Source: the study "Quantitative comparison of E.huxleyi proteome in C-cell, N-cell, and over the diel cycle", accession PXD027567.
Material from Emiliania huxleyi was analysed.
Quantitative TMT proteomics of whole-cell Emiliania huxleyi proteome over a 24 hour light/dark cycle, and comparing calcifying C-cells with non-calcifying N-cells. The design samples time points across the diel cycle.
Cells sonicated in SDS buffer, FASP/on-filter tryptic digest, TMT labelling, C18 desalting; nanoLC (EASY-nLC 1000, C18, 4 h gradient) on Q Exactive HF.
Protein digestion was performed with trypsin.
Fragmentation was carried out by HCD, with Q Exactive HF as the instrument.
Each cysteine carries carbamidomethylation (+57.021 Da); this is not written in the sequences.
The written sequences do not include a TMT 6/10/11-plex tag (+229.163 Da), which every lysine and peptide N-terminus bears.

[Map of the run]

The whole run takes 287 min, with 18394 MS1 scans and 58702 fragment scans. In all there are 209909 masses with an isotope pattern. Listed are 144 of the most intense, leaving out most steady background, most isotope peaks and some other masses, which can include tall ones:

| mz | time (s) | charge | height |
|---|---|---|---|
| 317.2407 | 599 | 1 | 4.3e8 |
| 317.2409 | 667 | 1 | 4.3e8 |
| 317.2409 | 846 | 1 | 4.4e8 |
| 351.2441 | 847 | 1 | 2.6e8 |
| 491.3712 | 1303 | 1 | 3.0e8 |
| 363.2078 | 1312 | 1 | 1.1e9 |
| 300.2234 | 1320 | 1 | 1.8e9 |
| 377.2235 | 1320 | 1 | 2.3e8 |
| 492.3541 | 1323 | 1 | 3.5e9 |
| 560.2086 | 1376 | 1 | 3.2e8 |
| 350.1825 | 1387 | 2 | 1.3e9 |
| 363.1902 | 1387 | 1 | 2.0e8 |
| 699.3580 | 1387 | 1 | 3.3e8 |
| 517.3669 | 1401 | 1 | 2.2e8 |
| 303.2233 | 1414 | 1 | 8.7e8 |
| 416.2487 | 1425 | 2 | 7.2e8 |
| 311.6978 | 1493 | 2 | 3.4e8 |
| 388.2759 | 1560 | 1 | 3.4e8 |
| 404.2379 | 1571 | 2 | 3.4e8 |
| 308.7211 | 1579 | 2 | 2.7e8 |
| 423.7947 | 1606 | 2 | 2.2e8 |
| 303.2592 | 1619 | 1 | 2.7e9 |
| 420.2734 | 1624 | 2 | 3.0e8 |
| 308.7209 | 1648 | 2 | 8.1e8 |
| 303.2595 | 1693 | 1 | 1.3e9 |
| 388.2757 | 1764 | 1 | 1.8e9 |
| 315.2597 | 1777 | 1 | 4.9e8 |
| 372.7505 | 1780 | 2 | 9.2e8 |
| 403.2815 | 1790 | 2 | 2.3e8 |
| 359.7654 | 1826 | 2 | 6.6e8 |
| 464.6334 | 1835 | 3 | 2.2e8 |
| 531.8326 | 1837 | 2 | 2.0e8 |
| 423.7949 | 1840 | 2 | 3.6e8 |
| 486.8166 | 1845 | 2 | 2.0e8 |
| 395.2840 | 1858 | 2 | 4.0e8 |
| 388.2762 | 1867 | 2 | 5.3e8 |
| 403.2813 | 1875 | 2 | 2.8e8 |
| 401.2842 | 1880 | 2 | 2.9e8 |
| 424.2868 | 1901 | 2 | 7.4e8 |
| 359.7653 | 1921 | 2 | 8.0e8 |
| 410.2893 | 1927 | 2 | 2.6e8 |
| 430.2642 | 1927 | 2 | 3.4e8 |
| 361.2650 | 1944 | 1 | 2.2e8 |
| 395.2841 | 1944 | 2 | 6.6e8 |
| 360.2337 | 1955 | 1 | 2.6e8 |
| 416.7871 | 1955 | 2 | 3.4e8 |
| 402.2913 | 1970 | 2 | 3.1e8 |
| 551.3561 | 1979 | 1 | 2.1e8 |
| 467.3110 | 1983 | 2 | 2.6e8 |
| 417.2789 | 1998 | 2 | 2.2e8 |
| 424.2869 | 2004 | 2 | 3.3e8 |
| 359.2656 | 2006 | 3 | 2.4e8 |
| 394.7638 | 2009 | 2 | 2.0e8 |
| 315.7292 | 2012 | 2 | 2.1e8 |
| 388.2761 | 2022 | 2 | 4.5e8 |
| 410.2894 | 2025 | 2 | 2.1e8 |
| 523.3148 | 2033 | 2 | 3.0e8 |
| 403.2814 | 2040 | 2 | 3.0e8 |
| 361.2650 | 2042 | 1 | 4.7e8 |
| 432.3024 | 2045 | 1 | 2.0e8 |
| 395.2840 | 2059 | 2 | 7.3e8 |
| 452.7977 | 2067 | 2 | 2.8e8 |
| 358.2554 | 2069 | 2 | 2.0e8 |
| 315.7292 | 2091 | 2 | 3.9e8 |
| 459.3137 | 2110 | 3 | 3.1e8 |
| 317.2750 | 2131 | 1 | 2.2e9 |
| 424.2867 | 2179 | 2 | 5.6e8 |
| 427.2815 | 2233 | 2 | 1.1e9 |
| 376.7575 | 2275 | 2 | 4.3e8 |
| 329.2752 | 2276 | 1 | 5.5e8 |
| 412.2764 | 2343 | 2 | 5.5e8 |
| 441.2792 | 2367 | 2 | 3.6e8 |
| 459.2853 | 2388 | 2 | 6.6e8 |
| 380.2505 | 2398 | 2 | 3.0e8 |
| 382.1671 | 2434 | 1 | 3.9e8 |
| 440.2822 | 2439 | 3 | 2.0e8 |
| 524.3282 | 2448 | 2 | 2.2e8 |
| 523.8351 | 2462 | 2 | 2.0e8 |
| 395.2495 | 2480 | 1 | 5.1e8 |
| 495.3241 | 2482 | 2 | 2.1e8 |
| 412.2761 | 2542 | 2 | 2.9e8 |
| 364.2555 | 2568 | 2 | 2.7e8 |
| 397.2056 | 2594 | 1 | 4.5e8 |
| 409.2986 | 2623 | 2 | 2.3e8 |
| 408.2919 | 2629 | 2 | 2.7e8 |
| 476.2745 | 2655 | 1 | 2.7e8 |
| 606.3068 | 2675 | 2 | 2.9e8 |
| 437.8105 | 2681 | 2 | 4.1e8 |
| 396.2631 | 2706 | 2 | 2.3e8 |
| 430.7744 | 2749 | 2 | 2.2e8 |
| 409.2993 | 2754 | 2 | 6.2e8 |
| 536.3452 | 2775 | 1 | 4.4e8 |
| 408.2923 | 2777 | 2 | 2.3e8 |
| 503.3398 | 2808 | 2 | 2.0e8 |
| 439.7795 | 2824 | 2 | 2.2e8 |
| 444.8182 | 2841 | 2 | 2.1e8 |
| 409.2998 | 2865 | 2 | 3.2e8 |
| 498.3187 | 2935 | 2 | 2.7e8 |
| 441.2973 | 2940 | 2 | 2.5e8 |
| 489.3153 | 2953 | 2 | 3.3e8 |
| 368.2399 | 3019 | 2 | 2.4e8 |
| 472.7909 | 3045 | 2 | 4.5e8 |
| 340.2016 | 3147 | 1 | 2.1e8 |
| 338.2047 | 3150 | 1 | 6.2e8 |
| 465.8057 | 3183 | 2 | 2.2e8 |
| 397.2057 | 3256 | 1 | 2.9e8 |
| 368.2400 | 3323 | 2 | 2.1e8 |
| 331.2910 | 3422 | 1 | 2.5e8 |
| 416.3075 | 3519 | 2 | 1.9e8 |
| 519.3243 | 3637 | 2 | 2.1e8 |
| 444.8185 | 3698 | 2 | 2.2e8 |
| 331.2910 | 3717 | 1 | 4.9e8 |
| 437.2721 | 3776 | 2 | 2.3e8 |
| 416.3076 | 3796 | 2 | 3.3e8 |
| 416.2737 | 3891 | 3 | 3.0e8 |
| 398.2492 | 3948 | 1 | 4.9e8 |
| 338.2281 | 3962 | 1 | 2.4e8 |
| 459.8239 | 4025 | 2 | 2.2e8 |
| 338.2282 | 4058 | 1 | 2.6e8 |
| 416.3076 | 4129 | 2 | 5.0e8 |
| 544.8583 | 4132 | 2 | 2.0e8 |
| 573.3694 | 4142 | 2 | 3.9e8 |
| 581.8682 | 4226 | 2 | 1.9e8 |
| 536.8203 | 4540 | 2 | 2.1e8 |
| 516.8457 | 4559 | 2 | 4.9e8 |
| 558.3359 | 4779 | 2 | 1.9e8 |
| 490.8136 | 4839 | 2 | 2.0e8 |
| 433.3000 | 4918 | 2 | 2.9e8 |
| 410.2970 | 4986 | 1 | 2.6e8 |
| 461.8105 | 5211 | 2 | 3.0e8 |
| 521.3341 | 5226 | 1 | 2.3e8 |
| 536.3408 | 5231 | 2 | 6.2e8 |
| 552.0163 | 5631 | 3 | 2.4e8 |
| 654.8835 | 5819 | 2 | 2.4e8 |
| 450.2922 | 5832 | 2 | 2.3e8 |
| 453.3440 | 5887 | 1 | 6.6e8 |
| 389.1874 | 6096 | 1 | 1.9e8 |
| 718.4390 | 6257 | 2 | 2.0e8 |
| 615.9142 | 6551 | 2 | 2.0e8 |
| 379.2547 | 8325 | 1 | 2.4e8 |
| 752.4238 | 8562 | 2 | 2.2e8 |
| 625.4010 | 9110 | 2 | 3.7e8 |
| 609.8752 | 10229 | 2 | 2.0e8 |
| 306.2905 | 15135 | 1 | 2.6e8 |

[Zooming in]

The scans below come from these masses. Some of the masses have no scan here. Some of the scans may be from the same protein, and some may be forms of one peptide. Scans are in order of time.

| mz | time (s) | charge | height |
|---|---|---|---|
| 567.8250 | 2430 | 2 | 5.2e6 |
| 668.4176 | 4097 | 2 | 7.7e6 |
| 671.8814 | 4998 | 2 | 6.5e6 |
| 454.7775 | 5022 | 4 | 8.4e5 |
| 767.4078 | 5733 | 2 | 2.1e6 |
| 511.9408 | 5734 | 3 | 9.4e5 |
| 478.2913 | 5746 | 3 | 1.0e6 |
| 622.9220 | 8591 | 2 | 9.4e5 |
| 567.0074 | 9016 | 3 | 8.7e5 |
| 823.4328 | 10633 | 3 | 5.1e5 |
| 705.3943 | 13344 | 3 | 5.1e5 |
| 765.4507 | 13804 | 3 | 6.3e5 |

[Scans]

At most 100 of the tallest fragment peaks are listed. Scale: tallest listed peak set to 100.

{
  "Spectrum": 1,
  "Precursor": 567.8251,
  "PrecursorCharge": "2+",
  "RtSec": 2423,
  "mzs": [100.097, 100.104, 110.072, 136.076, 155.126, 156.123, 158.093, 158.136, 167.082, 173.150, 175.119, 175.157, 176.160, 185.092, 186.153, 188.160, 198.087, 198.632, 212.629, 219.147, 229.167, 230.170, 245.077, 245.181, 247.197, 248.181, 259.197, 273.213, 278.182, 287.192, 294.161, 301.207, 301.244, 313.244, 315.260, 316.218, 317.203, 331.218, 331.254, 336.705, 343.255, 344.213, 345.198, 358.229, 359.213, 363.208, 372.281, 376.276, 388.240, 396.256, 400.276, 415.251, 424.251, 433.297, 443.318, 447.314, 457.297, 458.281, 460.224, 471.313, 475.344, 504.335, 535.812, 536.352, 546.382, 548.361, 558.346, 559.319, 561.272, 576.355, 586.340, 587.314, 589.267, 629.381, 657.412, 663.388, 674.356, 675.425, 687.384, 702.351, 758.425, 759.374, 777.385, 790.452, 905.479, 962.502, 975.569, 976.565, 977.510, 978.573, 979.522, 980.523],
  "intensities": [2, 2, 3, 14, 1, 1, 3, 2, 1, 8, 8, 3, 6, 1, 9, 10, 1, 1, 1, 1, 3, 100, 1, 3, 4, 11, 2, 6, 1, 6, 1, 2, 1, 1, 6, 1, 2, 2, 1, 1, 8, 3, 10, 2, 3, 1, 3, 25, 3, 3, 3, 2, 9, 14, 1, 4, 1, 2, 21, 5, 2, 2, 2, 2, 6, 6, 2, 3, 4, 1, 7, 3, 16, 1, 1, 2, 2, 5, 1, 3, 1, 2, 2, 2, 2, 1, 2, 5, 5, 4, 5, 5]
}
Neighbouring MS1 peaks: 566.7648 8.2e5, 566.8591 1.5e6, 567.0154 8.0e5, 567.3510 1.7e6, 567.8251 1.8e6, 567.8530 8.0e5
Possible peptides: no reliable match

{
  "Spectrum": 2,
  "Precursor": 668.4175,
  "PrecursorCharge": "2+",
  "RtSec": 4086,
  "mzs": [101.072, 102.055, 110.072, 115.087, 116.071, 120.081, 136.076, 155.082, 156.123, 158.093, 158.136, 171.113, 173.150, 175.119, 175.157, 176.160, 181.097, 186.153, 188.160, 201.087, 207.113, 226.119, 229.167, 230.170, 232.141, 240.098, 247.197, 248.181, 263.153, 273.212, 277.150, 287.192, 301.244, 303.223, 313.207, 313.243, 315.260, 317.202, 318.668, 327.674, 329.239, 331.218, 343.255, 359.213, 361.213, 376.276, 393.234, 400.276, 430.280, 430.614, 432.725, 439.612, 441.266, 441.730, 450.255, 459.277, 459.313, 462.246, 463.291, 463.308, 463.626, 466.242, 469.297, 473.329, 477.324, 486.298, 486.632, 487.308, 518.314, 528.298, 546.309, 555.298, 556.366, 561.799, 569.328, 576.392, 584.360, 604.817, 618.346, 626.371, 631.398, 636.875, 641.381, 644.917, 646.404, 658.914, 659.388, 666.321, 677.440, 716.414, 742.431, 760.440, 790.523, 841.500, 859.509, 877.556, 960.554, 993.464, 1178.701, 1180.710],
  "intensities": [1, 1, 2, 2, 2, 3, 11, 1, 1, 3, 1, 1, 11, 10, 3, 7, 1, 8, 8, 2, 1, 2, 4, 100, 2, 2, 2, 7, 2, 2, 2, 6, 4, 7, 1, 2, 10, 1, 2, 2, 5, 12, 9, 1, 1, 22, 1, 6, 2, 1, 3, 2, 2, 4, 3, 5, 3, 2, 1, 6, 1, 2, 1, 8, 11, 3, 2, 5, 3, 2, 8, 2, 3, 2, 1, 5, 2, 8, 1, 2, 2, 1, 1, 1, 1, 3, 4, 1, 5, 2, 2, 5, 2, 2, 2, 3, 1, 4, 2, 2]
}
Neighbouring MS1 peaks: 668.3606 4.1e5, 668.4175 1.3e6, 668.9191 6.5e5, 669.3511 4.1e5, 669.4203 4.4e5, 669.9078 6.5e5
Possible peptides:
  TQSLTVTK | 99%
Source protein: Aminomethyltransferase (EHUX00137_LOCUS5845, A0A6S9VIQ6)
Assigned peaks: Q immonium = 101.07; whole tag = 230.17; a1 = 303.22; b1 = 331.22; y1 = 376.28; y6-H2O²⁺ = 430.28; b2-H2O = 441.27; b2 = 459.28; y2-H2O = 459.31; y2 = 477.32; a3 = 518.31; b3-H2O = 528.30; b3 = 546.31; y3 = 576.39; a4 = 631.40; b4-H2O = 641.38; b4 = 659.39; y4 = 677.44; b5-H2O = 742.43; b5 = 760.44; y5 = 790.52; b6-H2O = 841.50; b6 = 859.51; y6 = 877.56; b7 = 960.55

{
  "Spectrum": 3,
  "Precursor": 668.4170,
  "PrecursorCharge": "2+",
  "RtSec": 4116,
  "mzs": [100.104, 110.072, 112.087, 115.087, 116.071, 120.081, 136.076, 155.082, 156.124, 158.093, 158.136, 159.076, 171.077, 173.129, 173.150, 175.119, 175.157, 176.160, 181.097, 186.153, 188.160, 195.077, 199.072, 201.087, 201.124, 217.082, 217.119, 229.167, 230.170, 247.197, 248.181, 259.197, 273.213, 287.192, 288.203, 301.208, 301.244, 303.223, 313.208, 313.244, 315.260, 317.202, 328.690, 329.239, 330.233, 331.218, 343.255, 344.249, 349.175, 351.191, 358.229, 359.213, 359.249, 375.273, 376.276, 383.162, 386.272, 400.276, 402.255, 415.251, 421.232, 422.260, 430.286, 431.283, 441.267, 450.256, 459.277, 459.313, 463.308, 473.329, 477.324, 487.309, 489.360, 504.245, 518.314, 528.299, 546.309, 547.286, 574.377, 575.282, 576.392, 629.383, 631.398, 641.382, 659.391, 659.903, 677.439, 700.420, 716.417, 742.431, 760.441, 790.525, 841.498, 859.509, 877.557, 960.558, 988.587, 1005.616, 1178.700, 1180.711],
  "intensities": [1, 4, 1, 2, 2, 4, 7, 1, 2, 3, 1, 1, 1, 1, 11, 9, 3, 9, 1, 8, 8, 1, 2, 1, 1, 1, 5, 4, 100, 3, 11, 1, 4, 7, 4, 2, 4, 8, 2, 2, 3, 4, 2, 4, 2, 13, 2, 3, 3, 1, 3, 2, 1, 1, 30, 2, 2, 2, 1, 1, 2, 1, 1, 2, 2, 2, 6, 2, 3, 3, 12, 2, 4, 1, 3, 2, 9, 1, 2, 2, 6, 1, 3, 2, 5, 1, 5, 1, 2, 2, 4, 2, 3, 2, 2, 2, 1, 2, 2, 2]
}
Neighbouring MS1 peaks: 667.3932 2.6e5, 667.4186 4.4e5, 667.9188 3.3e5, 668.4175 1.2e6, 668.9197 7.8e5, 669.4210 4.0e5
Same precursor as scan 2. The peaks in common include that scan's b6, b7, y1, y2, y3, y4, y5 and y6.
Possible peptides:
  TQSLTVTK | 99%
Source protein: Aminomethyltransferase (EHUX00137_LOCUS5845, A0A6S9VIQ6)
Assigned peaks: whole tag = 230.17; a1 = 303.22; b1 = 331.22; y1-NH3 = 359.25; y1 = 376.28; a2 = 431.28; b2-H2O = 441.27; b2 = 459.28; y2-H2O = 459.31; y2 = 477.32; a3 = 518.31; b3-H2O = 528.30; b3 = 546.31; y3 = 576.39; a4 = 631.40; b4-H2O = 641.38; b4 = 659.39; precursor-NH3²⁺ = 659.90; y4 = 677.44; b5-H2O = 742.43; b5 = 760.44; y5 = 790.53; b6-H2O = 841.50; b6 = 859.51; y6 = 877.56; b7 = 960.56; y7-NH3 = 988.59; y7 = 1005.62

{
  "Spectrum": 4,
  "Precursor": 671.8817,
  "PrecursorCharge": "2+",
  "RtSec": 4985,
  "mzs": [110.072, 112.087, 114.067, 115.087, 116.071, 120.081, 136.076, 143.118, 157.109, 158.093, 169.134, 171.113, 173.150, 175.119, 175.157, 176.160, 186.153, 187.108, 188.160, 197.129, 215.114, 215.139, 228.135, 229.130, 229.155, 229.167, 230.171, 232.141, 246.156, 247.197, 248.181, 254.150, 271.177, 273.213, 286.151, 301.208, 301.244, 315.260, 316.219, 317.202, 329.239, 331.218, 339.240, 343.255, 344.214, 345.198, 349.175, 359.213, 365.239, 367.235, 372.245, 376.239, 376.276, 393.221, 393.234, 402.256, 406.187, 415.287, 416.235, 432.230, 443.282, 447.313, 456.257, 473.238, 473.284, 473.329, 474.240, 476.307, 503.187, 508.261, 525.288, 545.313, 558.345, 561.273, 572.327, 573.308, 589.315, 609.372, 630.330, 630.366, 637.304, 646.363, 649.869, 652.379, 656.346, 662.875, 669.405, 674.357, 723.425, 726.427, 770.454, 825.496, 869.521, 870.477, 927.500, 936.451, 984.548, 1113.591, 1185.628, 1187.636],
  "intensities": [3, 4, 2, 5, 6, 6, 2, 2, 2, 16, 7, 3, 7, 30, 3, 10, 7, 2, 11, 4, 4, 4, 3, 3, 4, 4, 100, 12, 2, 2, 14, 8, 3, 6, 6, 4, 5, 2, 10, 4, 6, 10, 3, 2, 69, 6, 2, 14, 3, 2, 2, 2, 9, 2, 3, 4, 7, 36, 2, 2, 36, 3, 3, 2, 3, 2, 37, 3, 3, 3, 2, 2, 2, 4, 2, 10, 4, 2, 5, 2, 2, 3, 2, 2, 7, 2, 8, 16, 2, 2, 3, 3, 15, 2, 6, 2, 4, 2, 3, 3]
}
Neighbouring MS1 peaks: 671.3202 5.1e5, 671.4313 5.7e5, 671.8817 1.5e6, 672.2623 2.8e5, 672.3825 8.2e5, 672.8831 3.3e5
Possible peptides:
  EDVTPVGLGAR | 99%
Source protein: Aminomethyltransferase (EHUX00137_LOCUS5845, A0A6S9VIQ6)
Assigned peaks: R-NH3 immonium = 112.09; y1-H2O = 157.11; y1-NH3 = 158.09; y1 = 175.12; int. GLG = 228.14; y2-NH3 = 229.13; whole tag = 230.17; y2 = 246.16; int. PVG = 254.15; y3-NH3 = 286.15; a1 = 331.22; b1 = 359.21; int. PVGL = 367.24; y5-NH3 = 456.26; y5 = 473.28; b2 = 474.24; a3 = 545.31; b3 = 573.31; a4 = 646.36; y7-NH3 = 652.38; b4-H2O = 656.35; precursor-H2O²⁺ = 662.88; y7 = 669.41; b4 = 674.36; y8 = 770.45; y9 = 869.52; b6 = 870.48; b7 = 927.50; y10 = 984.55

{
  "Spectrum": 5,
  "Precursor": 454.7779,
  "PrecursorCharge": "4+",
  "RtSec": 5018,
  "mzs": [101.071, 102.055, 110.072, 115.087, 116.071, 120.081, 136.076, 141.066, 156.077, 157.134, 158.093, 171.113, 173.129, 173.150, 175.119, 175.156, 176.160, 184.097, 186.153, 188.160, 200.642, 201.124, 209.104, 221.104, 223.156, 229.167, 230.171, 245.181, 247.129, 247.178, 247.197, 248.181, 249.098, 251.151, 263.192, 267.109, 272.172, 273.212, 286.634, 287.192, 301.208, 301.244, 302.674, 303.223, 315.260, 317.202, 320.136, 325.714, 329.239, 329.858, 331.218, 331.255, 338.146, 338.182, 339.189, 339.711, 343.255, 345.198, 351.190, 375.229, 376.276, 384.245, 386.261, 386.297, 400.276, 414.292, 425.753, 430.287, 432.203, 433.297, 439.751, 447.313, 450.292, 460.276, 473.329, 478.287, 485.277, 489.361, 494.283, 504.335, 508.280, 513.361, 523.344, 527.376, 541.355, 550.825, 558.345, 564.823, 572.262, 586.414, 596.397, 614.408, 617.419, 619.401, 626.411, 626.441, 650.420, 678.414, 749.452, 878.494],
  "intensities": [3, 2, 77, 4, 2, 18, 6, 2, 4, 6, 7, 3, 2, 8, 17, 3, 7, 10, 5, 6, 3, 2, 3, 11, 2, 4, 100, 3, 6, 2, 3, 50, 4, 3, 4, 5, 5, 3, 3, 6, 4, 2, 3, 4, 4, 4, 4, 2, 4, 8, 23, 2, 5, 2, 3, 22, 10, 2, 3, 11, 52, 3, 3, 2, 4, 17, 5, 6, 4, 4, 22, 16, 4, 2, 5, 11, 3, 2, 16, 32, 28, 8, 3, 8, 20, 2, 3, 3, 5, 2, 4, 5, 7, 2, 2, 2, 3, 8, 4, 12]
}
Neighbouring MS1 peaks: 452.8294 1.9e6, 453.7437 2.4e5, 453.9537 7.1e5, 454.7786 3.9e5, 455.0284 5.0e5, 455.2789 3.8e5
Possible peptides:
  TPLHAEHLALGAK | 99%
Source protein: Aminomethyltransferase (EHUX00137_LOCUS5845, A0A6S9VIQ6)
Assigned peaks: E immonium = 102.06; H immonium = 110.07; int. LG = 171.11; int. HA = 209.10; int. LH-CO = 223.16; whole tag = 230.17; int. EH-H2O = 249.10; int. LH = 251.15; int. EH = 267.11; a1 = 303.22; int. HAE-H2O = 320.14; b1 = 331.22; int. HAE = 338.15; b7³⁺ = 339.19; b4²⁺ = 339.71; b5²⁺ = 375.23; y1 = 376.28; a2 = 400.28; y2-NH3 = 430.29; b6²⁺ = 439.75; y2 = 447.31; y3 = 504.34; b7²⁺ = 508.28; a3 = 513.36; b3-H2O = 523.34; b3 = 541.36; b8²⁺ = 564.82; y4 = 617.42; a4 = 650.42; b4 = 678.41; b5 = 749.45; b6 = 878.49

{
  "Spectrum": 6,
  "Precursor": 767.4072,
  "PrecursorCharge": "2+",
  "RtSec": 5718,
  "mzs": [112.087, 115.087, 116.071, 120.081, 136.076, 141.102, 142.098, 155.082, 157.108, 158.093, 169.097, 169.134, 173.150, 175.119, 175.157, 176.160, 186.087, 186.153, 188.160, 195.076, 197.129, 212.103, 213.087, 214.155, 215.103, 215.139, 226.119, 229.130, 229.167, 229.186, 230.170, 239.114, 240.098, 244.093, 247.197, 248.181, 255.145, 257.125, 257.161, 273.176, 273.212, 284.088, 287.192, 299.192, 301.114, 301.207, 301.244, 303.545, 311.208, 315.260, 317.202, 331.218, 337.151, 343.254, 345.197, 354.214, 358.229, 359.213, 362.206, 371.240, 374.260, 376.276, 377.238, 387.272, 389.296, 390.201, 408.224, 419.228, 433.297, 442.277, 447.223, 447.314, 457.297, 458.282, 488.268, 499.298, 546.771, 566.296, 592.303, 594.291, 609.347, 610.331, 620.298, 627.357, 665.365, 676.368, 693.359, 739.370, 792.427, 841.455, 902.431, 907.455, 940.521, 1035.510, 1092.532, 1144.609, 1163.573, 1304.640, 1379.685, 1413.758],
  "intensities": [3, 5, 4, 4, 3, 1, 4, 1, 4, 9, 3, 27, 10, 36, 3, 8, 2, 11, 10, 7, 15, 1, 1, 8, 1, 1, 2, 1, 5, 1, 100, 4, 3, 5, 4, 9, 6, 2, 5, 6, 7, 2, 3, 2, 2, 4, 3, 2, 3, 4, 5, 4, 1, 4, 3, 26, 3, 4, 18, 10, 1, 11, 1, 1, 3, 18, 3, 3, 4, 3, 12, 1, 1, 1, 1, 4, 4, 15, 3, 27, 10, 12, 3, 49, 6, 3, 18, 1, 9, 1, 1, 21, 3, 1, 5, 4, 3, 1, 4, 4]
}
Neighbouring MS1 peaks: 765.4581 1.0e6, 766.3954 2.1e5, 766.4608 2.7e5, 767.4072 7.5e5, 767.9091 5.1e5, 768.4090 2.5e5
Possible peptides:
  CGFVVDQGAPVR | 99%
Source protein: Aminomethyltransferase (EHUX00137_LOCUS5845, A0A6S9VIQ6)
Assigned peaks: R-NH3 immonium = 112.09; F immonium = 120.08; int. AP-CO = 141.10; y1-H2O = 157.11; y1-NH3 = 158.09; int. AP = 169.10; int. PV-CO = 169.13; y1 = 175.12; int. QG = 186.09; int. PV = 197.13; int. VD = 215.10; int. GAP = 226.12; whole tag = 230.17; int. DQ = 244.09; int. QGA = 257.13; y2-NH3 = 257.16; int. DQG = 301.11; y3-NH3 = 354.21; a1 = 362.21; y3 = 371.24; b1 = 390.20; a2 = 419.23; y4 = 442.28; b2 = 447.22; y5 = 499.30; a3 = 566.30; b3 = 594.29; y6-NH3 = 610.33; y6 = 627.36; a4 = 665.37; b4 = 693.36; b5 = 792.43; y8 = 841.46; b6 = 907.46; y9 = 940.52; b7 = 1035.51; b8 = 1092.53; y11 = 1144.61; b9 = 1163.57

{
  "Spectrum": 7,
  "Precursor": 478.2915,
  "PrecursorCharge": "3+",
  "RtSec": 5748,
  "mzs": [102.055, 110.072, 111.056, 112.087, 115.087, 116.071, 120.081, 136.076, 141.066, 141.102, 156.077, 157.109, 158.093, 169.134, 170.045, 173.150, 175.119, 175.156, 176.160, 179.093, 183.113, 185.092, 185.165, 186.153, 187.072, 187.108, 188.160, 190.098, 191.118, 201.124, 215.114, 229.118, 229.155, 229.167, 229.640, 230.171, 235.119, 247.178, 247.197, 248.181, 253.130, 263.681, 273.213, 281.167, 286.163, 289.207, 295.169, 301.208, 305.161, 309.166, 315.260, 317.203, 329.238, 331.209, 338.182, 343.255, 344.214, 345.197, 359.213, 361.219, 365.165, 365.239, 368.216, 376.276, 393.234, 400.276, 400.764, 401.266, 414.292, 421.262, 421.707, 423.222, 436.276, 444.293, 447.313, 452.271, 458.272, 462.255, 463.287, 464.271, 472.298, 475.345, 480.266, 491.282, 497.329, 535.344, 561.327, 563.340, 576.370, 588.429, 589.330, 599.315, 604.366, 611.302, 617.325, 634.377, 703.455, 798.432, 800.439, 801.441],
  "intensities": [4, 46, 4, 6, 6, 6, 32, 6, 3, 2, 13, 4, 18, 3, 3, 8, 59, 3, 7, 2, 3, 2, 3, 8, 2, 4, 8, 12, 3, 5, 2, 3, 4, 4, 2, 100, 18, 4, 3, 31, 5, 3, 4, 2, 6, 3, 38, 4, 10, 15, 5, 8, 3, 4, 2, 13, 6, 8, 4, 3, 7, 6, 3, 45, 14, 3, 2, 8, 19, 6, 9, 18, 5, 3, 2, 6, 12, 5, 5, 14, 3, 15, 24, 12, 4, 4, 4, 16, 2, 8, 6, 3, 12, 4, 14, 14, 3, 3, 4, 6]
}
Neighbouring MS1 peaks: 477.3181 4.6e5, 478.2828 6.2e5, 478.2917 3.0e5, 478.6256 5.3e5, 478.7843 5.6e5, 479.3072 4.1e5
Possible peptides:
  YSHLDLVK | 95%
Source protein: Uncharacterized protein (EMIHUDRAFT_56432, R1FJ23)
Assigned peaks: H immonium = 110.07; Y immonium = 136.08; whole tag = 230.17; b3²⁺ = 309.17; int. SHL = 338.18; a1 = 365.24; y1 = 376.28; b1 = 393.23; b5²⁺ = 423.22; a2 = 452.27; b2-H2O = 462.26; y2 = 475.35; b2 = 480.27; y3 = 588.43; a3 = 589.33; b3-H2O = 599.32; b3 = 617.33; y4 = 703.46

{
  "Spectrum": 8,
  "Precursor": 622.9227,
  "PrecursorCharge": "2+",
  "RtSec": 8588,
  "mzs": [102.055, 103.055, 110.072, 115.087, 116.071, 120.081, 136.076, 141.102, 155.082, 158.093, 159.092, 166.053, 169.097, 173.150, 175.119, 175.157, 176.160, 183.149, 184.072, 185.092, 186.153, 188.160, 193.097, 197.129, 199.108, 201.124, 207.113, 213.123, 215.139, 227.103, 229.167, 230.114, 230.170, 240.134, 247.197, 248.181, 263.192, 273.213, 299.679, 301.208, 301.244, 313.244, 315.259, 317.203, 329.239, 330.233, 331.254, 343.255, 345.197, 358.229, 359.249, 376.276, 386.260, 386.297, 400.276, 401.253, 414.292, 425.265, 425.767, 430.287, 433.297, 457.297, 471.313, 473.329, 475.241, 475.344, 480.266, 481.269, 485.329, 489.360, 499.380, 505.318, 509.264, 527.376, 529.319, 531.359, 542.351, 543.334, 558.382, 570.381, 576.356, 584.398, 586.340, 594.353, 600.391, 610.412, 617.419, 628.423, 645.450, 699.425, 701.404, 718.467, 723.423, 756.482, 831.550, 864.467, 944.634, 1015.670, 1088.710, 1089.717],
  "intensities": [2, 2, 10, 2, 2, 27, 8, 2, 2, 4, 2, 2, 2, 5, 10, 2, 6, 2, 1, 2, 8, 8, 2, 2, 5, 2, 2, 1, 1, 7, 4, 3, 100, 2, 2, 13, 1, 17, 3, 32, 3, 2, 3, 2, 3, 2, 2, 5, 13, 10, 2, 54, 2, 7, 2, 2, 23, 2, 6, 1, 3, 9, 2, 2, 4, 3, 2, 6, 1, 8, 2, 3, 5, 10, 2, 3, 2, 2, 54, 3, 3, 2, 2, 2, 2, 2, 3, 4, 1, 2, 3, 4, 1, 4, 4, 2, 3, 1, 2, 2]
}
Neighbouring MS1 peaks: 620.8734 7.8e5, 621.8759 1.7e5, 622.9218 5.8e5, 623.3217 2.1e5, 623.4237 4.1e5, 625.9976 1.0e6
Possible peptides:
  ALLTQLK | 99%
Source protein: Myosin motor domain-containing protein (EMIHUDRAFT_470629, R1DU20)
Assigned peaks: whole tag = 230.17; a1 = 273.21; b1 = 301.21; y1-NH3 = 359.25; y1 = 376.28; a2 = 386.30; b2 = 414.29; y2 = 489.36; a3 = 499.38; b3 = 527.38; y3-NH3 = 600.39; b4-H2O = 610.41; y3 = 617.42; b4 = 628.42; y4 = 718.47; b5 = 756.48; y5 = 831.55; y6 = 944.63

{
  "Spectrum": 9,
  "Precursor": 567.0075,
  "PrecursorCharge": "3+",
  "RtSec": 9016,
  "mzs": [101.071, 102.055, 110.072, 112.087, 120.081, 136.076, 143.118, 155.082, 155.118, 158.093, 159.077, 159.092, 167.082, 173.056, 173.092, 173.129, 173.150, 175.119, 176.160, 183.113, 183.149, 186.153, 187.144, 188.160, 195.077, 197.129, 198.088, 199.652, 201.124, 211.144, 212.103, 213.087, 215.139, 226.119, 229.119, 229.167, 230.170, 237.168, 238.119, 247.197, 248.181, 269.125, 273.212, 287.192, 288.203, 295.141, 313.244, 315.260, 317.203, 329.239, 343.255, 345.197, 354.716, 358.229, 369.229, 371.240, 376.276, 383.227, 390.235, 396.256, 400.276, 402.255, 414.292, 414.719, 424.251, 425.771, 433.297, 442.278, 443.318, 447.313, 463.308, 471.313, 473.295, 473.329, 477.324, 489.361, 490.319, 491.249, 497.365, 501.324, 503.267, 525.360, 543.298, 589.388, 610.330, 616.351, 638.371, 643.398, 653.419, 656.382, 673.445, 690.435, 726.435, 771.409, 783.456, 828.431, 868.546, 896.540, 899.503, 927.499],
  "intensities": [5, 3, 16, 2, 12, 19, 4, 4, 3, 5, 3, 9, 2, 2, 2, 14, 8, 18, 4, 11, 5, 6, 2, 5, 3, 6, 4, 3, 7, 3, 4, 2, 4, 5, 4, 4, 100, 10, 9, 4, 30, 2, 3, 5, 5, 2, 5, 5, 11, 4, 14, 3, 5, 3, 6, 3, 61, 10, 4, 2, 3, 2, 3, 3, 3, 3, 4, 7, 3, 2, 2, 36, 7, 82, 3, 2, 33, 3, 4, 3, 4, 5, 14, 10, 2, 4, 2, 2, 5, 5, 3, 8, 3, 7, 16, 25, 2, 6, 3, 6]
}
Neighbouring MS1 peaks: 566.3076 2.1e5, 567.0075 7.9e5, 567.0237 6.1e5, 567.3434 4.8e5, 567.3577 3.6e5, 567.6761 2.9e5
Possible peptides:
  SPELDGVVTVPK | 99%
Source protein: ABC1 atypical kinase-like domain-containing protein (EHUX00137_LOCUS16450, A0A7S3S921)
Assigned peaks: E immonium = 102.06; whole tag = 230.17; y2²⁺ = 237.17; b1 = 317.20; y1 = 376.28; y2 = 473.33; b3 = 543.30; b4-H2O = 638.37; b4 = 656.38; y4 = 673.45; b5 = 771.41; b6 = 828.43; a7 = 899.50; b7 = 927.50
Likely interfering peptide: LQPGTGIITVNK, 3+, precursor 567.02. Ions: b2 = 471.31; y2 = 490.32; y3 = 589.39; y4 = 690.44; b5 = 726.44; b6 = 783.46; b7 = 896.54

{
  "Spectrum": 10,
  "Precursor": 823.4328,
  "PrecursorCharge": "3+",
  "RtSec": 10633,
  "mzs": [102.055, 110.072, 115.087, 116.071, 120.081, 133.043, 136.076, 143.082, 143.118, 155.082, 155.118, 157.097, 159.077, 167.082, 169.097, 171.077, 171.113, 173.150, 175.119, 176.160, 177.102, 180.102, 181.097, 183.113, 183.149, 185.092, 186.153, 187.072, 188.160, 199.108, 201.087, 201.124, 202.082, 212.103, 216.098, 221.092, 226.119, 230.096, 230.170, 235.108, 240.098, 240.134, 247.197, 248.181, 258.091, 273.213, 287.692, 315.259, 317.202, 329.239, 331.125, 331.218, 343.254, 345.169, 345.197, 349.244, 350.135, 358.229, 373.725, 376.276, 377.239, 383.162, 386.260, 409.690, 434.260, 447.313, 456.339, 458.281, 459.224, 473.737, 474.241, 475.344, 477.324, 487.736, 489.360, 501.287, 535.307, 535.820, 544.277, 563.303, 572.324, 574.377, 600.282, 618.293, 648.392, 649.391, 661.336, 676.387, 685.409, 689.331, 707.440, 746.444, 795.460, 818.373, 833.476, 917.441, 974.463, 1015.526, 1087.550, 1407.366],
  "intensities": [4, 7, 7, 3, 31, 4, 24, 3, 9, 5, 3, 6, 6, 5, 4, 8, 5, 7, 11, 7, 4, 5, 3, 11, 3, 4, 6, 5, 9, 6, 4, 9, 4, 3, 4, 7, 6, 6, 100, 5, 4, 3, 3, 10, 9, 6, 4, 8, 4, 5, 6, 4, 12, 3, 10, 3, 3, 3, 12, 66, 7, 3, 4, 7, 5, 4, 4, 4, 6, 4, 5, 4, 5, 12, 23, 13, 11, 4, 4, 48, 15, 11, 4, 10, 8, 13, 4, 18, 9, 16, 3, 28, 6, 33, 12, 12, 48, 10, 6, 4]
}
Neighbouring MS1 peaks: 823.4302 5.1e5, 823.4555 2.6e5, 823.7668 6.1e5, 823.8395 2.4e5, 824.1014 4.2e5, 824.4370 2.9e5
Possible peptides:
  DESGAEVGIVTSGGFSPCLK | 99%
Source protein: Aminomethyltransferase (EHUX00137_LOCUS5845, A0A6S9VIQ6)
Assigned peaks: E immonium = 102.06; F immonium = 120.08; C(cam) immonium = 133.04; int. SGG = 202.08; int. SGA = 216.10; whole tag = 230.17; a1 = 317.20; b1 = 345.20; y4²⁺ = 373.73; y1 = 376.28; b2 = 474.24; y2 = 489.36; b4-H2O = 600.28; b4 = 618.29; y3 = 649.39; a5 = 661.34; b5 = 689.33; y4 = 746.44; b6 = 818.37; y5 = 833.48; b7 = 917.44; b8 = 974.46; b9 = 1087.55

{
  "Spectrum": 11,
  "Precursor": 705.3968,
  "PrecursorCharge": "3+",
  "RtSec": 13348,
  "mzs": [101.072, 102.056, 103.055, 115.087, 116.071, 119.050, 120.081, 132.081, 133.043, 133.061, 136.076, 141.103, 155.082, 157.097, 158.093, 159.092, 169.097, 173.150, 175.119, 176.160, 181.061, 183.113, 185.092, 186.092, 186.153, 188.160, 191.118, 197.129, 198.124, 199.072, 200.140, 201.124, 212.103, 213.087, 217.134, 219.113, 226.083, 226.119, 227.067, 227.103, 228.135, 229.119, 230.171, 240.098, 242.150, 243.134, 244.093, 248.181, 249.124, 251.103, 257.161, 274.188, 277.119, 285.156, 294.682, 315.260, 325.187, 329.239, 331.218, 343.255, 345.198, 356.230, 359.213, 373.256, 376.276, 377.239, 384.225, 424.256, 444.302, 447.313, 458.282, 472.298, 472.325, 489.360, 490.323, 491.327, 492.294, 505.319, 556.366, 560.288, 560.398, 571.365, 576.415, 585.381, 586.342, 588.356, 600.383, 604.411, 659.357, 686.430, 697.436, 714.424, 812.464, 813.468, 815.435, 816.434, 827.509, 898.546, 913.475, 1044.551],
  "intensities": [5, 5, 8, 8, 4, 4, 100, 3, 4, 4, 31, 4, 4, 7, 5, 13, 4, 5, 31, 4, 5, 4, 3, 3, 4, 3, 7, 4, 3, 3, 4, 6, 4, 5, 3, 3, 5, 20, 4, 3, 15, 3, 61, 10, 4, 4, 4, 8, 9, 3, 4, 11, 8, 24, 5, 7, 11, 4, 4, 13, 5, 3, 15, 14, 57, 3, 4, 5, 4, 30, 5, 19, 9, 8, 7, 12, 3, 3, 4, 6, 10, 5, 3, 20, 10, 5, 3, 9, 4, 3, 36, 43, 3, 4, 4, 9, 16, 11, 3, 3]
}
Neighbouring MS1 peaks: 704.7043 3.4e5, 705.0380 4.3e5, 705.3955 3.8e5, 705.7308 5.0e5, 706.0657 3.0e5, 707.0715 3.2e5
Possible peptides:
  ELLELAFEQDPQVVVR | 99%
Source protein: ABC1 atypical kinase-like domain-containing protein (EHUX00137_LOCUS16450, A0A7S3S921)
Assigned peaks: Q immonium = 101.07; E immonium = 102.06; F immonium = 120.08; y1-NH3 = 158.09; y1 = 175.12; whole tag = 230.17; y2-NH3 = 257.16; y2 = 274.19; int. PQV = 325.19; a1 = 331.22; y3-NH3 = 356.23; b1 = 359.21; y3 = 373.26; int. PQVV = 424.26; a2 = 444.30; b2 = 472.30; y4 = 472.33; b3 = 585.38; y5 = 600.38; a4 = 686.43; y6 = 697.44; b4 = 714.42; y7 = 812.46; b5 = 827.51; b6 = 898.55

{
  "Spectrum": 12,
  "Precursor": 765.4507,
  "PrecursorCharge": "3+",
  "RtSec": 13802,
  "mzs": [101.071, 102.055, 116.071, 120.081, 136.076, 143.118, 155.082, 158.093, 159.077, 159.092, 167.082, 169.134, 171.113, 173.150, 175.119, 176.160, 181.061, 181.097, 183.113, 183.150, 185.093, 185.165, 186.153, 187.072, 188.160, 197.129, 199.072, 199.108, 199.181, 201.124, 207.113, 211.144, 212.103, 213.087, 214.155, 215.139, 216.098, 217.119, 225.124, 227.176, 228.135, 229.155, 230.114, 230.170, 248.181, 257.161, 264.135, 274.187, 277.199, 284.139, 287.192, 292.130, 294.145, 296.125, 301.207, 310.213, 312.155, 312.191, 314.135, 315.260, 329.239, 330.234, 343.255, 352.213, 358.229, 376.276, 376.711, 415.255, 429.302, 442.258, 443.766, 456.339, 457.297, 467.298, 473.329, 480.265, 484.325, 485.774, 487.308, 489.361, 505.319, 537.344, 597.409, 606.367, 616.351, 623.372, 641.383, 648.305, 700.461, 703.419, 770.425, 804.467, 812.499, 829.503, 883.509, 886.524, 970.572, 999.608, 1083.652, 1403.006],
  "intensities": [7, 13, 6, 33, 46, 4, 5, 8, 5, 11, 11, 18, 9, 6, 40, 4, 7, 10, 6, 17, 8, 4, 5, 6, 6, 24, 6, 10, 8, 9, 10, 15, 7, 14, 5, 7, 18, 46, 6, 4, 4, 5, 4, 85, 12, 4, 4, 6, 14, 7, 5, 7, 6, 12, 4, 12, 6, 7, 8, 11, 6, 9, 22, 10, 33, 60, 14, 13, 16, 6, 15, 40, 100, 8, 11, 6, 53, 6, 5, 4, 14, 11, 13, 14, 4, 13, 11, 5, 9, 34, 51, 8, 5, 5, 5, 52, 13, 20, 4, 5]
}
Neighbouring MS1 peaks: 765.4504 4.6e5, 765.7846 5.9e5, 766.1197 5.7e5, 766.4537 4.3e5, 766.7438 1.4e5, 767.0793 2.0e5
Possible peptides:
  GAVPSELSQLLGTSQLPLVR | 99%
Source protein: Myosin motor domain-containing protein (EMIHUDRAFT_470629, R1DU20)
Assigned peaks: Q immonium = 101.07; E immonium = 102.06; y1-NH3 = 158.09; y1 = 175.12; whole tag = 230.17; y2-NH3 = 257.16; y2 = 274.19; b1 = 287.19; int. PSE-H2O = 296.13; int. PLV = 310.21; int. PSE = 314.14; a2 = 330.23; b2 = 358.23; a3 = 429.30; b3 = 457.30; y4-NH3 = 467.30; y4 = 484.33; y5 = 597.41; b5-H2O = 623.37; b5 = 641.38; b6 = 770.43; y7 = 812.50; b7 = 883.51; y9 = 970.57; y10 = 1083.65

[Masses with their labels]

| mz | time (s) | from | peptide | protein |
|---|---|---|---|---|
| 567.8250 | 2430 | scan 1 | unknown | - |
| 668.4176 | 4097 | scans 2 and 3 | TQSLTVTK | Aminomethyltransferase (A0A6S9VIQ6) |
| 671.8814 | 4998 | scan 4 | EDVTPVGLGAR | Aminomethyltransferase (A0A6S9VIQ6) |
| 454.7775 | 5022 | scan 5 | TPLHAEHLALGAK | Aminomethyltransferase (A0A6S9VIQ6) |
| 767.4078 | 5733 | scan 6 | CGFVVDQGAPVR | Aminomethyltransferase (A0A6S9VIQ6) |
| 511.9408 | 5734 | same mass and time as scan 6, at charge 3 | CGFVVDQGAPVR | Aminomethyltransferase (A0A6S9VIQ6) |
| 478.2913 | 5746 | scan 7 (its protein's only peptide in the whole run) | YSHLDLVK | Uncharacterized protein (R1FJ23) (rests on one peptide) |
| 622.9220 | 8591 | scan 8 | ALLTQLK | Myosin motor domain-containing protein (R1DU20) |
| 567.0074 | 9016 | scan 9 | SPELDGVVTVPK | ABC1 atypical kinase-like domain-containing protein (A0A7S3S921) |
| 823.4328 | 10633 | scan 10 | DESGAEVGIVTSGGFSPCLK | Aminomethyltransferase (A0A6S9VIQ6) |
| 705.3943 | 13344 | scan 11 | ELLELAFEQDPQVVVR | ABC1 atypical kinase-like domain-containing protein (A0A7S3S921) |
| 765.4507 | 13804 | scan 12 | GAVPSELSQLLGTSQLPLVR | Myosin motor domain-containing protein (R1DU20) |

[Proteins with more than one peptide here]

- Scans 2, 3, 4, 5, 6 and 10: 5 peptides of Aminomethyltransferase (EHUX00137_LOCUS5845, A0A6S9VIQ6). These scans cover residues 10-22, 229-239, 301-312, 319-338 and 365-372 of its 384 residues.
- Scans 8 and 12: 2 peptides of Myosin motor domain-containing protein (EMIHUDRAFT_470629, R1DU20). These scans cover residues 518-537 and 840-846 of its 1652 residues.
- Scans 9 and 11: 2 peptides of ABC1 atypical kinase-like domain-containing protein (EHUX00137_LOCUS16450, A0A7S3S921). These scans cover residues 81-96 and 317-328 of its 575 residues.